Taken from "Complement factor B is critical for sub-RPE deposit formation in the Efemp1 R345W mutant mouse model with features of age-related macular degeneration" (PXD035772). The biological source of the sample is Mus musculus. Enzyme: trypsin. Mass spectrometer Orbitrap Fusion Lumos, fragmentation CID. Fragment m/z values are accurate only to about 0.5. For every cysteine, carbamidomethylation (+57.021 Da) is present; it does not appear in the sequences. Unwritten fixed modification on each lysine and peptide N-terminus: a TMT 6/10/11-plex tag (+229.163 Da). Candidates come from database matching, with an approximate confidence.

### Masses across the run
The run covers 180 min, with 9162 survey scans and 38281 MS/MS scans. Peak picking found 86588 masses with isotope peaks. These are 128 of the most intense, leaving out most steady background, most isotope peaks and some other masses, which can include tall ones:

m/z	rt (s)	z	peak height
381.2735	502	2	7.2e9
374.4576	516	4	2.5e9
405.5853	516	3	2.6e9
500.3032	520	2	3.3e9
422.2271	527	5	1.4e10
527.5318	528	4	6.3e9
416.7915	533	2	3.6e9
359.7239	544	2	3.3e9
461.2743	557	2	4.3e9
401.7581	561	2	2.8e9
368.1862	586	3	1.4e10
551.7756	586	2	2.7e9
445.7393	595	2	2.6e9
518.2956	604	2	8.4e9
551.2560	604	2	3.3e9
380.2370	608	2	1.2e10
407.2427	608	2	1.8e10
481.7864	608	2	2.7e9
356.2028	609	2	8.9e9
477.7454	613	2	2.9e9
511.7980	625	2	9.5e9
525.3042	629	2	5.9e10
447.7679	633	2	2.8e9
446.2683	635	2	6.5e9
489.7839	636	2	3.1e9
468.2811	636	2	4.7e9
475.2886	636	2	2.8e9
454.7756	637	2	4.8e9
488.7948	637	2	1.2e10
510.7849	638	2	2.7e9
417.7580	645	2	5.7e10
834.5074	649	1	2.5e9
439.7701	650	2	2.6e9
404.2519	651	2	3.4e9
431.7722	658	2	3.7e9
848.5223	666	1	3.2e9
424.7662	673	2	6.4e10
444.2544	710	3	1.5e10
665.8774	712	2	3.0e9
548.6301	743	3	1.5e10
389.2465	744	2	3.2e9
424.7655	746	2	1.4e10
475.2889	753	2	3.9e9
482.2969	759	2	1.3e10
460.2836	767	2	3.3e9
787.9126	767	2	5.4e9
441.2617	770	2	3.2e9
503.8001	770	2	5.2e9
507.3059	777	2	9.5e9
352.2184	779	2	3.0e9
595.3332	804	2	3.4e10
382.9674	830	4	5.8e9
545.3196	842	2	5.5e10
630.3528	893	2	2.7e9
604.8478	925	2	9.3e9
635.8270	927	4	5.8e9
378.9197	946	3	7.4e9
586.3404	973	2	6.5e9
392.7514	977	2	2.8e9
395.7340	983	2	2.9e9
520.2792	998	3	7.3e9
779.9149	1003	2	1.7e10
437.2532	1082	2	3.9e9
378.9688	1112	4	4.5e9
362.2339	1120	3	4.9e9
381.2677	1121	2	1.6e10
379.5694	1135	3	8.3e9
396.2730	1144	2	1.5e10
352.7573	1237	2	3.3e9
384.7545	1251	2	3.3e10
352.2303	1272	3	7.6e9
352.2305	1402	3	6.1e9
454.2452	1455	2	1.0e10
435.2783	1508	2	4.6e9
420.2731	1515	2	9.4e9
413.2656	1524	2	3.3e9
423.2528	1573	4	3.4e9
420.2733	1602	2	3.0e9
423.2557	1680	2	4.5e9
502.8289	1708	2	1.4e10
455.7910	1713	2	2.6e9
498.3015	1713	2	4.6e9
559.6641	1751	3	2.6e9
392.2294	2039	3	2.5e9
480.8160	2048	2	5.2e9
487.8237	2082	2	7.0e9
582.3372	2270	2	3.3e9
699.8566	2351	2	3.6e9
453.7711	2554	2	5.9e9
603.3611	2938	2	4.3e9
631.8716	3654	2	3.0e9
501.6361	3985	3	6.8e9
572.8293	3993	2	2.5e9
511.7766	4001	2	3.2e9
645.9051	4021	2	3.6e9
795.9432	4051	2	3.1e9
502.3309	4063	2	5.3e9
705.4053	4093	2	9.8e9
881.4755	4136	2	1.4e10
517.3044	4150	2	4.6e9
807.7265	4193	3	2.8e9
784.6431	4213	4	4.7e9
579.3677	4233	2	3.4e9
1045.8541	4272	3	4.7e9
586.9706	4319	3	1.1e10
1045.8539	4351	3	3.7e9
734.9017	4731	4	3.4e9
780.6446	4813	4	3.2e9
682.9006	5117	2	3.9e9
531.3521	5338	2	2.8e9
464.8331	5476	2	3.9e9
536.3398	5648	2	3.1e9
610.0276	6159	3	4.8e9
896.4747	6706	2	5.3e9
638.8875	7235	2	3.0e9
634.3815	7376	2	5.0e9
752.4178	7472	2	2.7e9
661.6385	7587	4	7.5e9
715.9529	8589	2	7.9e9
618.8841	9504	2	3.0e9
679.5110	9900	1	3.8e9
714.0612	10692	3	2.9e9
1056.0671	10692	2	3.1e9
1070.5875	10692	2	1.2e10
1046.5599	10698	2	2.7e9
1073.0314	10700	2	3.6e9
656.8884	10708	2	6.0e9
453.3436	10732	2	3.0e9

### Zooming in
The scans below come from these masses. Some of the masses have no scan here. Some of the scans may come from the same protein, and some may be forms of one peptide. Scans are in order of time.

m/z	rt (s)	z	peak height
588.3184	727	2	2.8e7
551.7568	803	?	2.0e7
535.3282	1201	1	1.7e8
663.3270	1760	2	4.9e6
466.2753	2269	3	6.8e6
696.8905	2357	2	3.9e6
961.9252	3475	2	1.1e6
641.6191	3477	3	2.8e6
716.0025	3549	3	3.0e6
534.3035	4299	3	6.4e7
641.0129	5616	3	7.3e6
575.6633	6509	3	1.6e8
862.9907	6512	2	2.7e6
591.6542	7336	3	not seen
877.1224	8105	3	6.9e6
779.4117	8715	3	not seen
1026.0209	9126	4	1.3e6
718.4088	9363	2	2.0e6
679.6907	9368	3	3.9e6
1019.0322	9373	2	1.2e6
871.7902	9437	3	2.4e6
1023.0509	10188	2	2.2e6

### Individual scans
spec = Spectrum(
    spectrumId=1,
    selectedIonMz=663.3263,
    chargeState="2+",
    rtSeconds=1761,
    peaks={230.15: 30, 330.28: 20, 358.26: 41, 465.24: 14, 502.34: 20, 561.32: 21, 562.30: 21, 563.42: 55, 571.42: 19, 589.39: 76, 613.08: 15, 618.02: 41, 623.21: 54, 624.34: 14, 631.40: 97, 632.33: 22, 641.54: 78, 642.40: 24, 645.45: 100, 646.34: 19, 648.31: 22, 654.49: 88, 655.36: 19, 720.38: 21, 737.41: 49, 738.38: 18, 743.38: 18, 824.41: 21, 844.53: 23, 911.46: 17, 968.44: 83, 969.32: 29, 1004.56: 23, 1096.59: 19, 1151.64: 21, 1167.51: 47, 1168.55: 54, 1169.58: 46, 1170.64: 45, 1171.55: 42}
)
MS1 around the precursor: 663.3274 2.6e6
Fragment matches: {"737.41": "y6", "824.41": "y7 +S", "911.46": "y8 +S", "968.44": "y9 +G", "358.26": "b1 +Q", "502.34": "b3 +GS", "589.39": "b4 +S", "743.38": "b6 +PG", "844.53": "b7 +T", "1004.56": "b8 +C", "1151.64": "b9 +F", "465.24": "y3-17", "720.38": "y6-17", "571.42": "b4-18", "330.28": "a1", "561.32": "a4", "654.49": "p-18^2+", "738.38": "y6 13C", "969.32": "y9 13C"}
Suggested sequence: QGSSPGTCFR
Match confidence: firm
Source protein: Hemicentin-2 (Hmcn2, A2AJ76)

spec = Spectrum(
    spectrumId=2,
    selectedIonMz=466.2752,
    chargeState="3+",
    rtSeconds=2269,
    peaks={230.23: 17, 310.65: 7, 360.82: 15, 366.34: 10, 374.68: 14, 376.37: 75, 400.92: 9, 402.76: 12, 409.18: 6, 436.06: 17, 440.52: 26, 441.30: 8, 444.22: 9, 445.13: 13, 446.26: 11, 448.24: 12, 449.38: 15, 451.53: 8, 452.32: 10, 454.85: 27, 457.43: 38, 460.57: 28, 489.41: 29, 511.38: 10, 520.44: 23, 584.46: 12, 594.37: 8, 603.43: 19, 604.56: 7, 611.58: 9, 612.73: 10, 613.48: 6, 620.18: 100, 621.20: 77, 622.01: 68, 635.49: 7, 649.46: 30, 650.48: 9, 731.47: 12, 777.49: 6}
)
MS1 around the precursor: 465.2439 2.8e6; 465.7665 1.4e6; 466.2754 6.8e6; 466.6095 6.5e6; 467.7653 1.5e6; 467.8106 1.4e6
Fragment matches: {"376.37": "y1 +K", "489.41": "y2 +I", "649.46": "y3 +C", "777.49": "y4 +Q", "457.43": "b2 +RA", "310.65": "b3^2+ +Y", "374.68": "b4^2+ +Q", "454.85": "b5^2+ +C", "511.38": "b6^2+ +I", "603.43": "b3-17", "460.57": "p-18^3+", "604.56": "b3-17 13C", "650.48": "y3 13C"}
Suggested sequence: RAYQCIK
Match confidence: firm
Source protein: Ubiquitin carboxyl-terminal hydrolase 9X (Usp9x, P70398) (or a close relative)

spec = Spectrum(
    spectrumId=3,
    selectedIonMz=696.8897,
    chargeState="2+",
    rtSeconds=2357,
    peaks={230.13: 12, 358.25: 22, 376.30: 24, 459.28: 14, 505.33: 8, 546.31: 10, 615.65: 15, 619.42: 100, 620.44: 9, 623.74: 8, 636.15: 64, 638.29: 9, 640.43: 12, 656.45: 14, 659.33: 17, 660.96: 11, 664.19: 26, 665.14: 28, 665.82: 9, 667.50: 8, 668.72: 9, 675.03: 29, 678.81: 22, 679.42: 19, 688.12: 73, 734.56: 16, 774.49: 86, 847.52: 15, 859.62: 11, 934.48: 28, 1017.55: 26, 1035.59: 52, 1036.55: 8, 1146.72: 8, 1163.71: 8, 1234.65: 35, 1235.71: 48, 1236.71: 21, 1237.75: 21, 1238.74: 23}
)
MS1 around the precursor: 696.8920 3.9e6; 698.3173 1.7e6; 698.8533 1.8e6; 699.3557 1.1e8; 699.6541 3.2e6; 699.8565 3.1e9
Fragment matches: {"376.30": "y1 +K", "505.33": "y2 +E", "619.42": "y3 +N", "734.56": "y4 +D", "847.52": "y5 +L", "934.48": "y6 +S", "1035.59": "y7 +T", "358.25": "b1 +Q", "459.28": "b2 +T", "546.31": "b3 +S", "659.33": "b4 +L", "774.49": "b5 +D", "1017.55": "b7 +NE", "688.12": "p-18^2+", "620.44": "y3 13C", "1036.55": "y7 13C"}
Suggested sequence: QTSLDNEK
Match confidence: firm
Source protein: Protein bicaudal D homolog 2 (Bicd2, Q921C5)

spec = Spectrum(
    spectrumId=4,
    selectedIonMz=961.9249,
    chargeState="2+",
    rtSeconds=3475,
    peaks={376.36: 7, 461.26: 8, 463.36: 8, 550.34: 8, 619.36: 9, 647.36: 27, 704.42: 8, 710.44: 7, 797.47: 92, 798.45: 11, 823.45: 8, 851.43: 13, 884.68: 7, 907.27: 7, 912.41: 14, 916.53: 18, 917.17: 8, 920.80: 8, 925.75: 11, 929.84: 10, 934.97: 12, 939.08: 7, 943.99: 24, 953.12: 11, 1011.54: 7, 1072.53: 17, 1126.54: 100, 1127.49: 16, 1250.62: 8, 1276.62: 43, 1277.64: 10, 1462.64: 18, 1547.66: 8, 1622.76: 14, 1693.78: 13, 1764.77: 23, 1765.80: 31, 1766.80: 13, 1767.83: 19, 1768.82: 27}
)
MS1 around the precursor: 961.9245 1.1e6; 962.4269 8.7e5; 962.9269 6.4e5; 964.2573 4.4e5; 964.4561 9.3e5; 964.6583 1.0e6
Fragment matches: {"376.36": "y1 +K", "463.36": "y2 +S", "550.34": "y3 +S", "710.44": "y4 +C", "797.47": "y5 +S", "912.41": "y6 +D", "1072.53": "y7 +C", "1276.62": "y9 +GF", "1462.64": "y11 +GE", "1622.76": "y12 +C", "461.26": "b2 +AC", "647.36": "b4 +GE", "704.42": "b5 +G", "851.43": "b6 +F", "1011.54": "b7 +C", "1126.54": "b8 +D", "1547.66": "b12", "619.36": "a4", "823.45": "a6", "953.12": "p-18^2+", "798.45": "y5 13C", "1127.49": "b8 13C", "1277.64": "y9 13C"}
Suggested sequence: ACGEGFCDSCSSK
Match confidence: firm
Source protein: Zinc finger FYVE domain-containing protein 1 (Zfyve1, Q810J8)

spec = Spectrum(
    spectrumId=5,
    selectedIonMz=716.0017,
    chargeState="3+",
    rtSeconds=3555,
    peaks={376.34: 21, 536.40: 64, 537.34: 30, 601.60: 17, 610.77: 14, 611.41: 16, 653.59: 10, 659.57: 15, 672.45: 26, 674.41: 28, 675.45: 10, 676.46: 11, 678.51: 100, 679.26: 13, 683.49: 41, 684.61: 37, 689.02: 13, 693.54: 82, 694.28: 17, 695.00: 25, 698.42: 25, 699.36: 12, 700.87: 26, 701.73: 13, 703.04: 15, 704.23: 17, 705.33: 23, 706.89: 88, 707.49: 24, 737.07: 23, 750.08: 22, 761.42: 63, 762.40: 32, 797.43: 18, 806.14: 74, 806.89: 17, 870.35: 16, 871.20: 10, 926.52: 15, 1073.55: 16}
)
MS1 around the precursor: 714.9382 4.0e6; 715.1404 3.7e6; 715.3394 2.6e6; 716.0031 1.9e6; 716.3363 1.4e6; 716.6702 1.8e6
Fragment matches: {"376.34": "y1 +K", "536.40": "y2 +C", "683.49": "y3 +F", "926.52": "y5 +DQ", "601.60": "y7^2+ +QM[+15.9949]", "693.54": "y9^2+ +PS", "737.07": "y10^2+ +S", "674.41": "b4", "761.42": "b5 +S", "610.77": "b9^2+", "806.14": "b12^2+ +DQF", "659.57": "b10-18^2+", "1073.55": "y6 or b8", "675.45": "b4 13C", "762.40": "b5 13C"}
Suggested sequence: DNSQSPSQM[+15.9949]DQFCK
Match confidence: firm
Source protein: Ras-related protein Rab-32 (Rab32, Q9CZE3)

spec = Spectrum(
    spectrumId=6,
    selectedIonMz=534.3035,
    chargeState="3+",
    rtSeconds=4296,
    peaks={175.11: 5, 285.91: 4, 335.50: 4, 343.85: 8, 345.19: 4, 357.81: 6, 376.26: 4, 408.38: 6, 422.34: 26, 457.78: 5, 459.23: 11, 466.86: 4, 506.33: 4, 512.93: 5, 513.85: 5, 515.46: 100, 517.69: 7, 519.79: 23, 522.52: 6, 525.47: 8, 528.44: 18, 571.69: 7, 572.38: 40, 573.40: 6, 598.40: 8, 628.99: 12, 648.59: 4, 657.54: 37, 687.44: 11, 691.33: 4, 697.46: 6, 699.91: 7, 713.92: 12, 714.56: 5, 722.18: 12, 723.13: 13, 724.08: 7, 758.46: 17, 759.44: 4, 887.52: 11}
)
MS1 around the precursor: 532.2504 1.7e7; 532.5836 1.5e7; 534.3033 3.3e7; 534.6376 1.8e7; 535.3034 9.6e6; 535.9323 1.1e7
Fragment matches: {"175.11": "y1 +R", "345.19": "y3 +GL", "459.23": "y4 +N", "572.38": "y5 +I", "687.44": "y6 +D", "758.46": "y7 +A", "887.52": "y8 +E", "714.56": "b4", "357.81": "b4^2+", "422.34": "b5^2+ +E", "457.78": "b6^2+ +A", "515.46": "b7^2+ +D", "628.99": "b9^2+ +IN", "657.54": "b10^2+ +G", "713.92": "b11^2+ +L", "598.40": "b3-17", "697.46": "b4-17", "506.33": "b7-18^2+", "528.44": "p-18^3+", "573.40": "y5 13C", "759.44": "y7 13C"}
Suggested sequence: RQTVEADINGLR
Match confidence: firm
Source protein: Keratin, type I cytoskeletal 12 (Krt12, Q64291) (or a close relative)

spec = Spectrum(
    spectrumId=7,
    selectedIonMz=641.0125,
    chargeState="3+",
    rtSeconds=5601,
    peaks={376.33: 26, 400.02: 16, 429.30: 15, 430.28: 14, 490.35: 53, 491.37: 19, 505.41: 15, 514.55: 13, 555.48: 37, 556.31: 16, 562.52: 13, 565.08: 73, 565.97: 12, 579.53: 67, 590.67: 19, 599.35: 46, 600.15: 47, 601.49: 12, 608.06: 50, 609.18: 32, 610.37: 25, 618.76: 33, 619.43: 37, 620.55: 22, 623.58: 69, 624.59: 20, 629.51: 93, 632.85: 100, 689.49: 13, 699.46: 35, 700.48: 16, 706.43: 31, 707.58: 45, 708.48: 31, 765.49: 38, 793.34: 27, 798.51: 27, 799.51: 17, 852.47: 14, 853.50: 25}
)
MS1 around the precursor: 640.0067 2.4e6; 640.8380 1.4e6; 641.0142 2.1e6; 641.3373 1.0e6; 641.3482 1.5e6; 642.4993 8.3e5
Fragment matches: {"376.33": "y1 +K", "490.35": "y2 +N", "619.43": "y3 +E", "706.43": "y4 +S", "793.34": "y5 +S", "562.52": "y8^2+ +NDT", "699.46": "b5", "798.51": "b6 +V", "514.55": "b8^2+ +ND", "565.08": "b9^2+ +T", "599.35": "b10-18^2+", "707.58": "b12-18^2+", "505.41": "y7^2+ or b8-18^2+", "491.37": "y2 13C", "700.48": "b5 13C", "799.51": "b6 13C"}
Suggested sequence: AVEAVVNDTSSENK
Match confidence: firm
Source protein: HEAT repeat-containing protein 5B (Heatr5b, Q8C547)

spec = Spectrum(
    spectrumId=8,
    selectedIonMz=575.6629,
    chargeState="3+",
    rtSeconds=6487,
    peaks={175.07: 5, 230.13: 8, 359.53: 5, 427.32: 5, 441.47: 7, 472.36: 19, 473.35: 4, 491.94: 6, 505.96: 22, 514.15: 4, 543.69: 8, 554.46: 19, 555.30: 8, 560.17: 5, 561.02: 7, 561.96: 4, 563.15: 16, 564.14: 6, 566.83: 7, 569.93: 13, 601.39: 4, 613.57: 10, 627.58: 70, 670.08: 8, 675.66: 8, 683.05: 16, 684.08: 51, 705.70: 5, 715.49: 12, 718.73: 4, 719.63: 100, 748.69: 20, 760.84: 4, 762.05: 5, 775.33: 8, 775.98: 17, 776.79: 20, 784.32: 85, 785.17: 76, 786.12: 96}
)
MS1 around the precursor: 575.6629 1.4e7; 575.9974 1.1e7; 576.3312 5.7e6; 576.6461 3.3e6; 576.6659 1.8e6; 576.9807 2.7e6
Fragment matches: {"175.07": "y1 +R", "472.36": "y4 +LAL", "601.39": "y5 +E", "715.49": "y6 +N", "683.05": "y9^2+ +KYE", "441.47": "b3^2+ +MKY", "505.96": "b4^2+ +E", "563.15": "b5^2+ +N", "627.58": "b6^2+ +E", "684.08": "b7^2+ +L", "719.63": "b8^2+ +A", "775.98": "b9^2+ +L", "569.93": "p-18^3+", "473.35": "y4 13C"}
Suggested sequence: MKYENELALR
Match confidence: firm
Source protein: Keratin, type I cytoskeletal 12 (Krt12, Q64291) (or a close relative)

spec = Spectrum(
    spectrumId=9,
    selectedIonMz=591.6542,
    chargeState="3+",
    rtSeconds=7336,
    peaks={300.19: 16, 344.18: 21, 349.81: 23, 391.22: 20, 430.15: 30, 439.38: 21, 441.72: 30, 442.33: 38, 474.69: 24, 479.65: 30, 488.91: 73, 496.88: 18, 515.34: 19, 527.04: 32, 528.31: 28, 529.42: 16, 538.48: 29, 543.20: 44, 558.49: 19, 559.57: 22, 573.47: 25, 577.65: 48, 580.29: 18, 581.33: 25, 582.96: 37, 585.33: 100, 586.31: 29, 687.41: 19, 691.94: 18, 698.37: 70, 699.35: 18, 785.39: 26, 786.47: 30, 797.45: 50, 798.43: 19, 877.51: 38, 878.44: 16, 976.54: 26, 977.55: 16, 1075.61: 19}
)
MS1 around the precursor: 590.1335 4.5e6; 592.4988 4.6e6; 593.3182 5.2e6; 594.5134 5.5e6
Fragment matches: {"391.22": "y3 +SER", "528.31": "y4 +H", "585.33": "y5 +G", "698.37": "y6 +L", "349.81": "y6^2+", "797.45": "y7 +V", "515.34": "b3 +DLG", "687.41": "b5 +AT", "344.18": "b5^2+", "877.51": "b6 +W[+3.9949]", "976.54": "b7 +V", "488.91": "b7^2+", "1075.61": "b8 +V", "538.48": "b8^2+", "691.94": "b11^2+ +LGH", "439.38": "y12^3+ or b6^2+", "699.35": "y6 13C", "798.43": "y7 13C", "878.44": "b6 13C", "977.55": "b7 13C"}
Suggested sequence: DLGATW[+3.9949]VVLGHSER
Match confidence: good
Source protein: Triosephosphate isomerase (Tpi1, P17751)

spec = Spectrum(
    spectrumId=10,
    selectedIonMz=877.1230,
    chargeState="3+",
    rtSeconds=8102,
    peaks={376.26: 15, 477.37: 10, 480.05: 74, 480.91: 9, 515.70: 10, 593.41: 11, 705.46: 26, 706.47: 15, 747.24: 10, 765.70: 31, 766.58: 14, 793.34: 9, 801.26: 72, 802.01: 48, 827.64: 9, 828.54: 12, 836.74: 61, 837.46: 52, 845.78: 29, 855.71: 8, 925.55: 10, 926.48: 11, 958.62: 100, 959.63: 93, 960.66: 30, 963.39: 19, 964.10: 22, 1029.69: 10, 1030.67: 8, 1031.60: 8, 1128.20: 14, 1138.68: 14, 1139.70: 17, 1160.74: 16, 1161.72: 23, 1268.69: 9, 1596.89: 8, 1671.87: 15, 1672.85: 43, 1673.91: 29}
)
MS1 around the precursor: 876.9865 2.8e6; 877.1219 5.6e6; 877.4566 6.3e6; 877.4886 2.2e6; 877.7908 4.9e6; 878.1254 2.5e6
Fragment matches: {"376.26": "y1 +K", "477.37": "y2 +T", "705.46": "y4 +DL", "958.62": "y7 +PGV", "480.05": "y7^2+", "1029.69": "y8 +A", "925.55": "b8", "1138.68": "b10 +NV", "765.70": "b13^2+ +EM[+15.9949]D", "801.26": "b14^2+ +A", "1671.87": "b15 +A", "836.74": "b15^2+", "963.39": "b18^2+ +PGV", "827.64": "b15-18^2+", "706.47": "y4 13C", "1030.67": "y8 13C"}
Suggested sequence: QAGGPGEVNVEM[+15.9949]DAAPGVDLTK
Match confidence: fair
Alternative assignments: QAGGP[+15.9949]GEVNVEMDAAPGVDLTK [speculative]
Too few site-determining ions to place the modification firmly.
Source protein: Keratin, type I cytoskeletal 12 (Krt12, Q64291) (or a close relative)

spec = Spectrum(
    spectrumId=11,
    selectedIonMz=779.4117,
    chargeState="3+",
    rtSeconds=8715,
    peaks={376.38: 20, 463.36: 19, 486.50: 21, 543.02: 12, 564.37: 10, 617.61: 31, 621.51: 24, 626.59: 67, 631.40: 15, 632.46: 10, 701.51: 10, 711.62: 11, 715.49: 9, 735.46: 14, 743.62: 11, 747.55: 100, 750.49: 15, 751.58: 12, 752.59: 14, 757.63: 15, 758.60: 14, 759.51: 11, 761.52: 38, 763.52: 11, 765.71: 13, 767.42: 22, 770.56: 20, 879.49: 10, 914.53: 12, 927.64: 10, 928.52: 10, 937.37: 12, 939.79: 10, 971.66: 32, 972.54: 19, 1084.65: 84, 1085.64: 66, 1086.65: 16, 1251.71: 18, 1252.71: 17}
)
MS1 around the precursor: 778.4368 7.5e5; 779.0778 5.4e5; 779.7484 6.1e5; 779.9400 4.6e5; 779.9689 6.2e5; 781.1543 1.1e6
Fragment matches: {"376.38": "y1 +K", "463.36": "y2 +S", "564.37": "y3 +T", "621.51": "y4 +G", "750.49": "y5 +E", "879.49": "y6 +E", "1251.71": "y9 +PFQ", "626.59": "y9^2+", "711.62": "y11^2+ +GL", "914.53": "b6", "1084.65": "b8 +GL", "543.02": "b8^2+", "937.37": "b15^2+", "617.61": "y9-18^2+", "971.66": "b16-18^2+ or b7", "1085.64": "b8 13C", "1252.71": "y9 13C"}
Suggested sequence: QNLEEAGLPFQEEGTSK via the M+1 peak
Match confidence: firm
Source protein: G-protein coupled receptor 179 (Gpr179, E9PY61)

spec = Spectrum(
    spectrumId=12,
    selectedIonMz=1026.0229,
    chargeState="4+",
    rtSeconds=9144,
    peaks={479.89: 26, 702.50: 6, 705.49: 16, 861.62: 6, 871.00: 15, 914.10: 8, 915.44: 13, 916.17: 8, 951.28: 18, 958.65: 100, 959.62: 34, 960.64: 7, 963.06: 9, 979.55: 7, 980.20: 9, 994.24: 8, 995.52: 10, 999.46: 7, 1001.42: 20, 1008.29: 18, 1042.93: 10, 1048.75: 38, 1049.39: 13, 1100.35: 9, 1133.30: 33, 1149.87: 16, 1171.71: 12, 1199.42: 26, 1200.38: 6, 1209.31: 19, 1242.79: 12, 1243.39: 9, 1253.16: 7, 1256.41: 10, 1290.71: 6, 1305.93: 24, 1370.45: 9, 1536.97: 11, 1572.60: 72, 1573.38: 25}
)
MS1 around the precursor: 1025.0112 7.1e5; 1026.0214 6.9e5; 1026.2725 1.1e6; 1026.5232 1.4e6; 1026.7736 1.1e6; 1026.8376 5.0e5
Fragment matches: {"705.49": "y4", "861.62": "y6 +GV", "958.65": "y7 +P", "479.89": "y7^2+", "995.52": "y17^2+", "702.50": "b2 +KN[+0.9840]", "915.44": "b11^2+", "951.28": "b12^2+ +A", "979.55": "b13^2+ +G", "1008.29": "b14^2+ +G", "1149.87": "b17^2+ +PGE", "1199.42": "b18^2+ +V", "1256.41": "b19^2+ +N", "1305.93": "b20^2+ +V", "871.00": "b20^3+", "1370.45": "b21^2+ +E", "914.10": "b21^3+", "963.06": "b22^3+ +M[+15.9949]", "1001.42": "b23^3+ +D", "1536.97": "b24^2+ +A", "1572.60": "b25^2+ +A", "1048.75": "b25^3+", "1133.30": "b28^3+ +PGV", "1209.31": "b30^3+ +DL", "1242.79": "b31^3+ +T", "959.62": "y7 13C"}
Suggested sequence: KN[+0.9840]HEEELQSFQAGGPGEVNVEM[+15.9949]DAAPGVDLTK
Match confidence: fair
Alternative assignments: KN[+0.9840]HEEELQSFQAGGP[+15.9949]GEVNVEMDAAPGVDLTK [speculative]; KNHEEELQ[+0.9840]SFQAGGPGEVNVEM[+15.9949]DAAPGVDLTK [speculative]; KNHEEELQSFQ[+0.9840]AGGPGEVNVEM[+15.9949]DAAPGVDLTK [speculative]
Too few site-determining ions to place the modification firmly.
Source protein: Keratin, type I cytoskeletal 12 (Krt12, Q64291) (or a close relative)

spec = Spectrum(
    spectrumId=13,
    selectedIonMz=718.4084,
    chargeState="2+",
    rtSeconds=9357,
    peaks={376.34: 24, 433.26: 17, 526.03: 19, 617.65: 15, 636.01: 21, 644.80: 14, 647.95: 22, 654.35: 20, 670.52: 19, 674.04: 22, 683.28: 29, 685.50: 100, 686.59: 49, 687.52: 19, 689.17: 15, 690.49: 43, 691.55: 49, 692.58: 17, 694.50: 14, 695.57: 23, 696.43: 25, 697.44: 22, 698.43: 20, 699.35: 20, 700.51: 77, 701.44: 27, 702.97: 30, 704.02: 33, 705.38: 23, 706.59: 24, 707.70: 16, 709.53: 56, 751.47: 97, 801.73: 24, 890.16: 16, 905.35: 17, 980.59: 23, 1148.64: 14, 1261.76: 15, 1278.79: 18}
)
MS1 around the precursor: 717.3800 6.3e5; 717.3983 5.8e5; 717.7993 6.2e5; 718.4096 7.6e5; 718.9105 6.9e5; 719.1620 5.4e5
Fragment matches: {"685.50": "y6", "751.47": "b5", "1148.64": "b9", "1261.76": "b10 +I", "709.53": "p-18^2+", "686.59": "y6 13C"}
Suggested sequence: TGTFDLGQVIR
Match confidence: tentative
Source protein: DNA-directed RNA polymerase, mitochondrial (Polrmt, Q8BKF1), if the peptide is right

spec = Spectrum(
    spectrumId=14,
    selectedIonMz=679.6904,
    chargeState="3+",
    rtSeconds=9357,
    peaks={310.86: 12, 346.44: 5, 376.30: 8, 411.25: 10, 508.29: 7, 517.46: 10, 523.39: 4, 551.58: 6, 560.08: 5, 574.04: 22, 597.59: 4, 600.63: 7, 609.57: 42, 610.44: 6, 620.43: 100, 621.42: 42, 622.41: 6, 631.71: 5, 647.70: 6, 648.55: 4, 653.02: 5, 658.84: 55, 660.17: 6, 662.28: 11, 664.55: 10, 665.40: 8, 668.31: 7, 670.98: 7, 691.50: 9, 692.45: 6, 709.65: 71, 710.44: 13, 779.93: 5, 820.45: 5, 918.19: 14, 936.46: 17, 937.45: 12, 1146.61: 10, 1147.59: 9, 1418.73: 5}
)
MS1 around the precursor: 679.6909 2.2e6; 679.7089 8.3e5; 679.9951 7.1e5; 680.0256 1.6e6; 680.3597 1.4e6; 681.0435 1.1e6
Fragment matches: {"376.30": "y1 +K", "523.39": "y2 +F", "620.43": "y3 +P", "310.86": "y3^2+", "691.50": "y4 +A", "346.44": "y4^2+", "820.45": "y5 +E", "551.58": "y8^2+ +PIA", "508.29": "b2 +YD", "936.46": "b6", "517.46": "b7^2+ +P", "1146.61": "b8 +I", "574.04": "b8^2+", "609.57": "b9^2+ +A", "709.65": "b11^2+ +EA", "664.55": "y10-18^2+", "621.42": "y3 13C", "937.45": "b6 13C", "1147.59": "b8 13C"}
Suggested sequence: YDPSDEPIAEAPFK
Match confidence: firm
Source protein: Mitogen-activated protein kinase 1 (Mapk1, P63085)

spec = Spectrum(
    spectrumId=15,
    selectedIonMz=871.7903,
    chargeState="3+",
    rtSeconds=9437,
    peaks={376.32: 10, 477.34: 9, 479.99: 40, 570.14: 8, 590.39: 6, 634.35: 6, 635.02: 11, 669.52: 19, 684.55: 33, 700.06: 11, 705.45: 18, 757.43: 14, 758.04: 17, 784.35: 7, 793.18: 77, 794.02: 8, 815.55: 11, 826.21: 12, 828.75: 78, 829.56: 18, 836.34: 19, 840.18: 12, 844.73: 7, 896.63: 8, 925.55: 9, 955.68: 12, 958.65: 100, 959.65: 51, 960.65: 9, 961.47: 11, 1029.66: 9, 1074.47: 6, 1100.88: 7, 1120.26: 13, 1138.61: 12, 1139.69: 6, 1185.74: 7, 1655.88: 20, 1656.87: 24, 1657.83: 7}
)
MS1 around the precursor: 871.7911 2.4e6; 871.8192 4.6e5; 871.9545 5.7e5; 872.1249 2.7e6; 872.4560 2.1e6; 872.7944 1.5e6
Fragment matches: {"376.32": "y1 +K", "477.34": "y2 +T", "590.39": "y3 +L", "705.45": "y4 +D", "958.65": "y7 +PGV", "479.99": "y7^2+", "1029.66": "y8 +A", "925.55": "b8", "1138.61": "b10 +NV", "634.35": "b11^2+ +E", "700.06": "b12^2+ +M", "757.43": "b13^2+ +D", "793.18": "b14^2+ +A", "1655.88": "b15 +A", "828.75": "b15^2+", "896.63": "b17-18^2+", "959.65": "y7 13C", "1139.69": "b10 13C", "1656.87": "b15 13C"}
Suggested sequence: QAGGPGEVNVEMDAAPGVDLTK
Match confidence: good
Source protein: Keratin, type I cytoskeletal 12 (Krt12, Q64291) (or a close relative)

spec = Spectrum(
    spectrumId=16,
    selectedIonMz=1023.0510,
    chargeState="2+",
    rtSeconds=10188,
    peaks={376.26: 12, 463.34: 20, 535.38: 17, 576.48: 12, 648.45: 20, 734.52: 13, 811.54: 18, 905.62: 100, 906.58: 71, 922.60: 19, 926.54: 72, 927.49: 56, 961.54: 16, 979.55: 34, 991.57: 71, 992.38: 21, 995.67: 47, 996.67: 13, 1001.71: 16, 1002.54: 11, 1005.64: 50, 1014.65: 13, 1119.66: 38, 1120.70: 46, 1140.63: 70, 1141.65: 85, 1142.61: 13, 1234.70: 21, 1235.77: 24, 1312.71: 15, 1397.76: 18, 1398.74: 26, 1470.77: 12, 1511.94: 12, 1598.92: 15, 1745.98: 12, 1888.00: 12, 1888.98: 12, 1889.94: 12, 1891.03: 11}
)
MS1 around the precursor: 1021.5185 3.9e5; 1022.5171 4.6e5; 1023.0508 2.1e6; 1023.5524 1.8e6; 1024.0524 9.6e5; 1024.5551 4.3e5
Fragment matches: {"376.26": "y1 +K", "463.34": "y2 +S", "576.48": "y3 +I", "734.52": "y5 +GT", "905.62": "y7 +GN", "1119.66": "y9 +VD", "1234.70": "y10 +D", "1397.76": "y11 +Y", "535.38": "b3 +AFS", "648.45": "b4 +L", "811.54": "b5 +Y", "926.54": "b6 +D", "1140.63": "b8 +VD", "906.58": "y7 13C"}
Suggested sequence: AFSLYDVDGNGTISK
Match confidence: firm
Source protein: Recoverin (Rcvrn, P34057)

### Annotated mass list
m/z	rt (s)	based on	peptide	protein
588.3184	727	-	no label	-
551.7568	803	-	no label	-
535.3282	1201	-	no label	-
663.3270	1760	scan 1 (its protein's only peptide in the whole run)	QGSSPGTCFR	Hmcn2 (rests on one peptide)
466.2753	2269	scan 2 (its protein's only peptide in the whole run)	RAYQCIK	Usp9x (or a close relative) (rests on one peptide)
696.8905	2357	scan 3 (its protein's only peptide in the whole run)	QTSLDNEK	Bicd2 (rests on one peptide)
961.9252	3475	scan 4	ACGEGFCDSCSSK	Zfyve1
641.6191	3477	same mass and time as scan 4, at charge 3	ACGEGFCDSCSSK	Zfyve1
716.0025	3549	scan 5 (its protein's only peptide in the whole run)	DNSQSPSQM[+15.9949]DQFCK	Rab32 (rests on one peptide)
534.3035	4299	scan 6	RQTVEADINGLR	Krt12 (or a close relative)
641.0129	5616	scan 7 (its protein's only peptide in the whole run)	AVEAVVNDTSSENK	Heatr5b (rests on one peptide)
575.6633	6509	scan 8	MKYENELALR	Krt12 (or a close relative)
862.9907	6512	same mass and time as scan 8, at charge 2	MKYENELALR	Krt12 (or a close relative)
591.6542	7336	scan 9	DLGATW[+3.9949]VVLGHSER	Tpi1
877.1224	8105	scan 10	QAGGPGEVNVEM[+15.9949]DAAPGVDLTK (site uncertain)	Krt12 (or a close relative)
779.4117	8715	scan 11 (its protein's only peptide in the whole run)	QNLEEAGLPFQEEGTSK via the M+1 peak	Gpr179 (rests on one peptide)
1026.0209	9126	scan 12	KN[+0.9840]HEEELQSFQAGGPGEVNVEM[+15.9949]DAAPGVDLTK (site uncertain)	Krt12 (or a close relative)
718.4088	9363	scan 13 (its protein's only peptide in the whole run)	TGTFDLGQVIR (only a guess)	Polrmt, if the peptide is right (rests on one peptide)
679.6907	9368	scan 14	YDPSDEPIAEAPFK	Mapk1
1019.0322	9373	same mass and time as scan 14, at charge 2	YDPSDEPIAEAPFK	Mapk1
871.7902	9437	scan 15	QAGGPGEVNVEMDAAPGVDLTK	Krt12 (or a close relative)
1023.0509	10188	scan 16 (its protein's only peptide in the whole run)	AFSLYDVDGNGTISK	Rcvrn (rests on one peptide)

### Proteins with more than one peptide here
- Scans 6, 8, 10, 12 and 15: 4 peptides of Keratin, type I cytoskeletal 12 (Krt12, Q64291). These scans cover residues 209-229 and 258-289 of its 487 residues.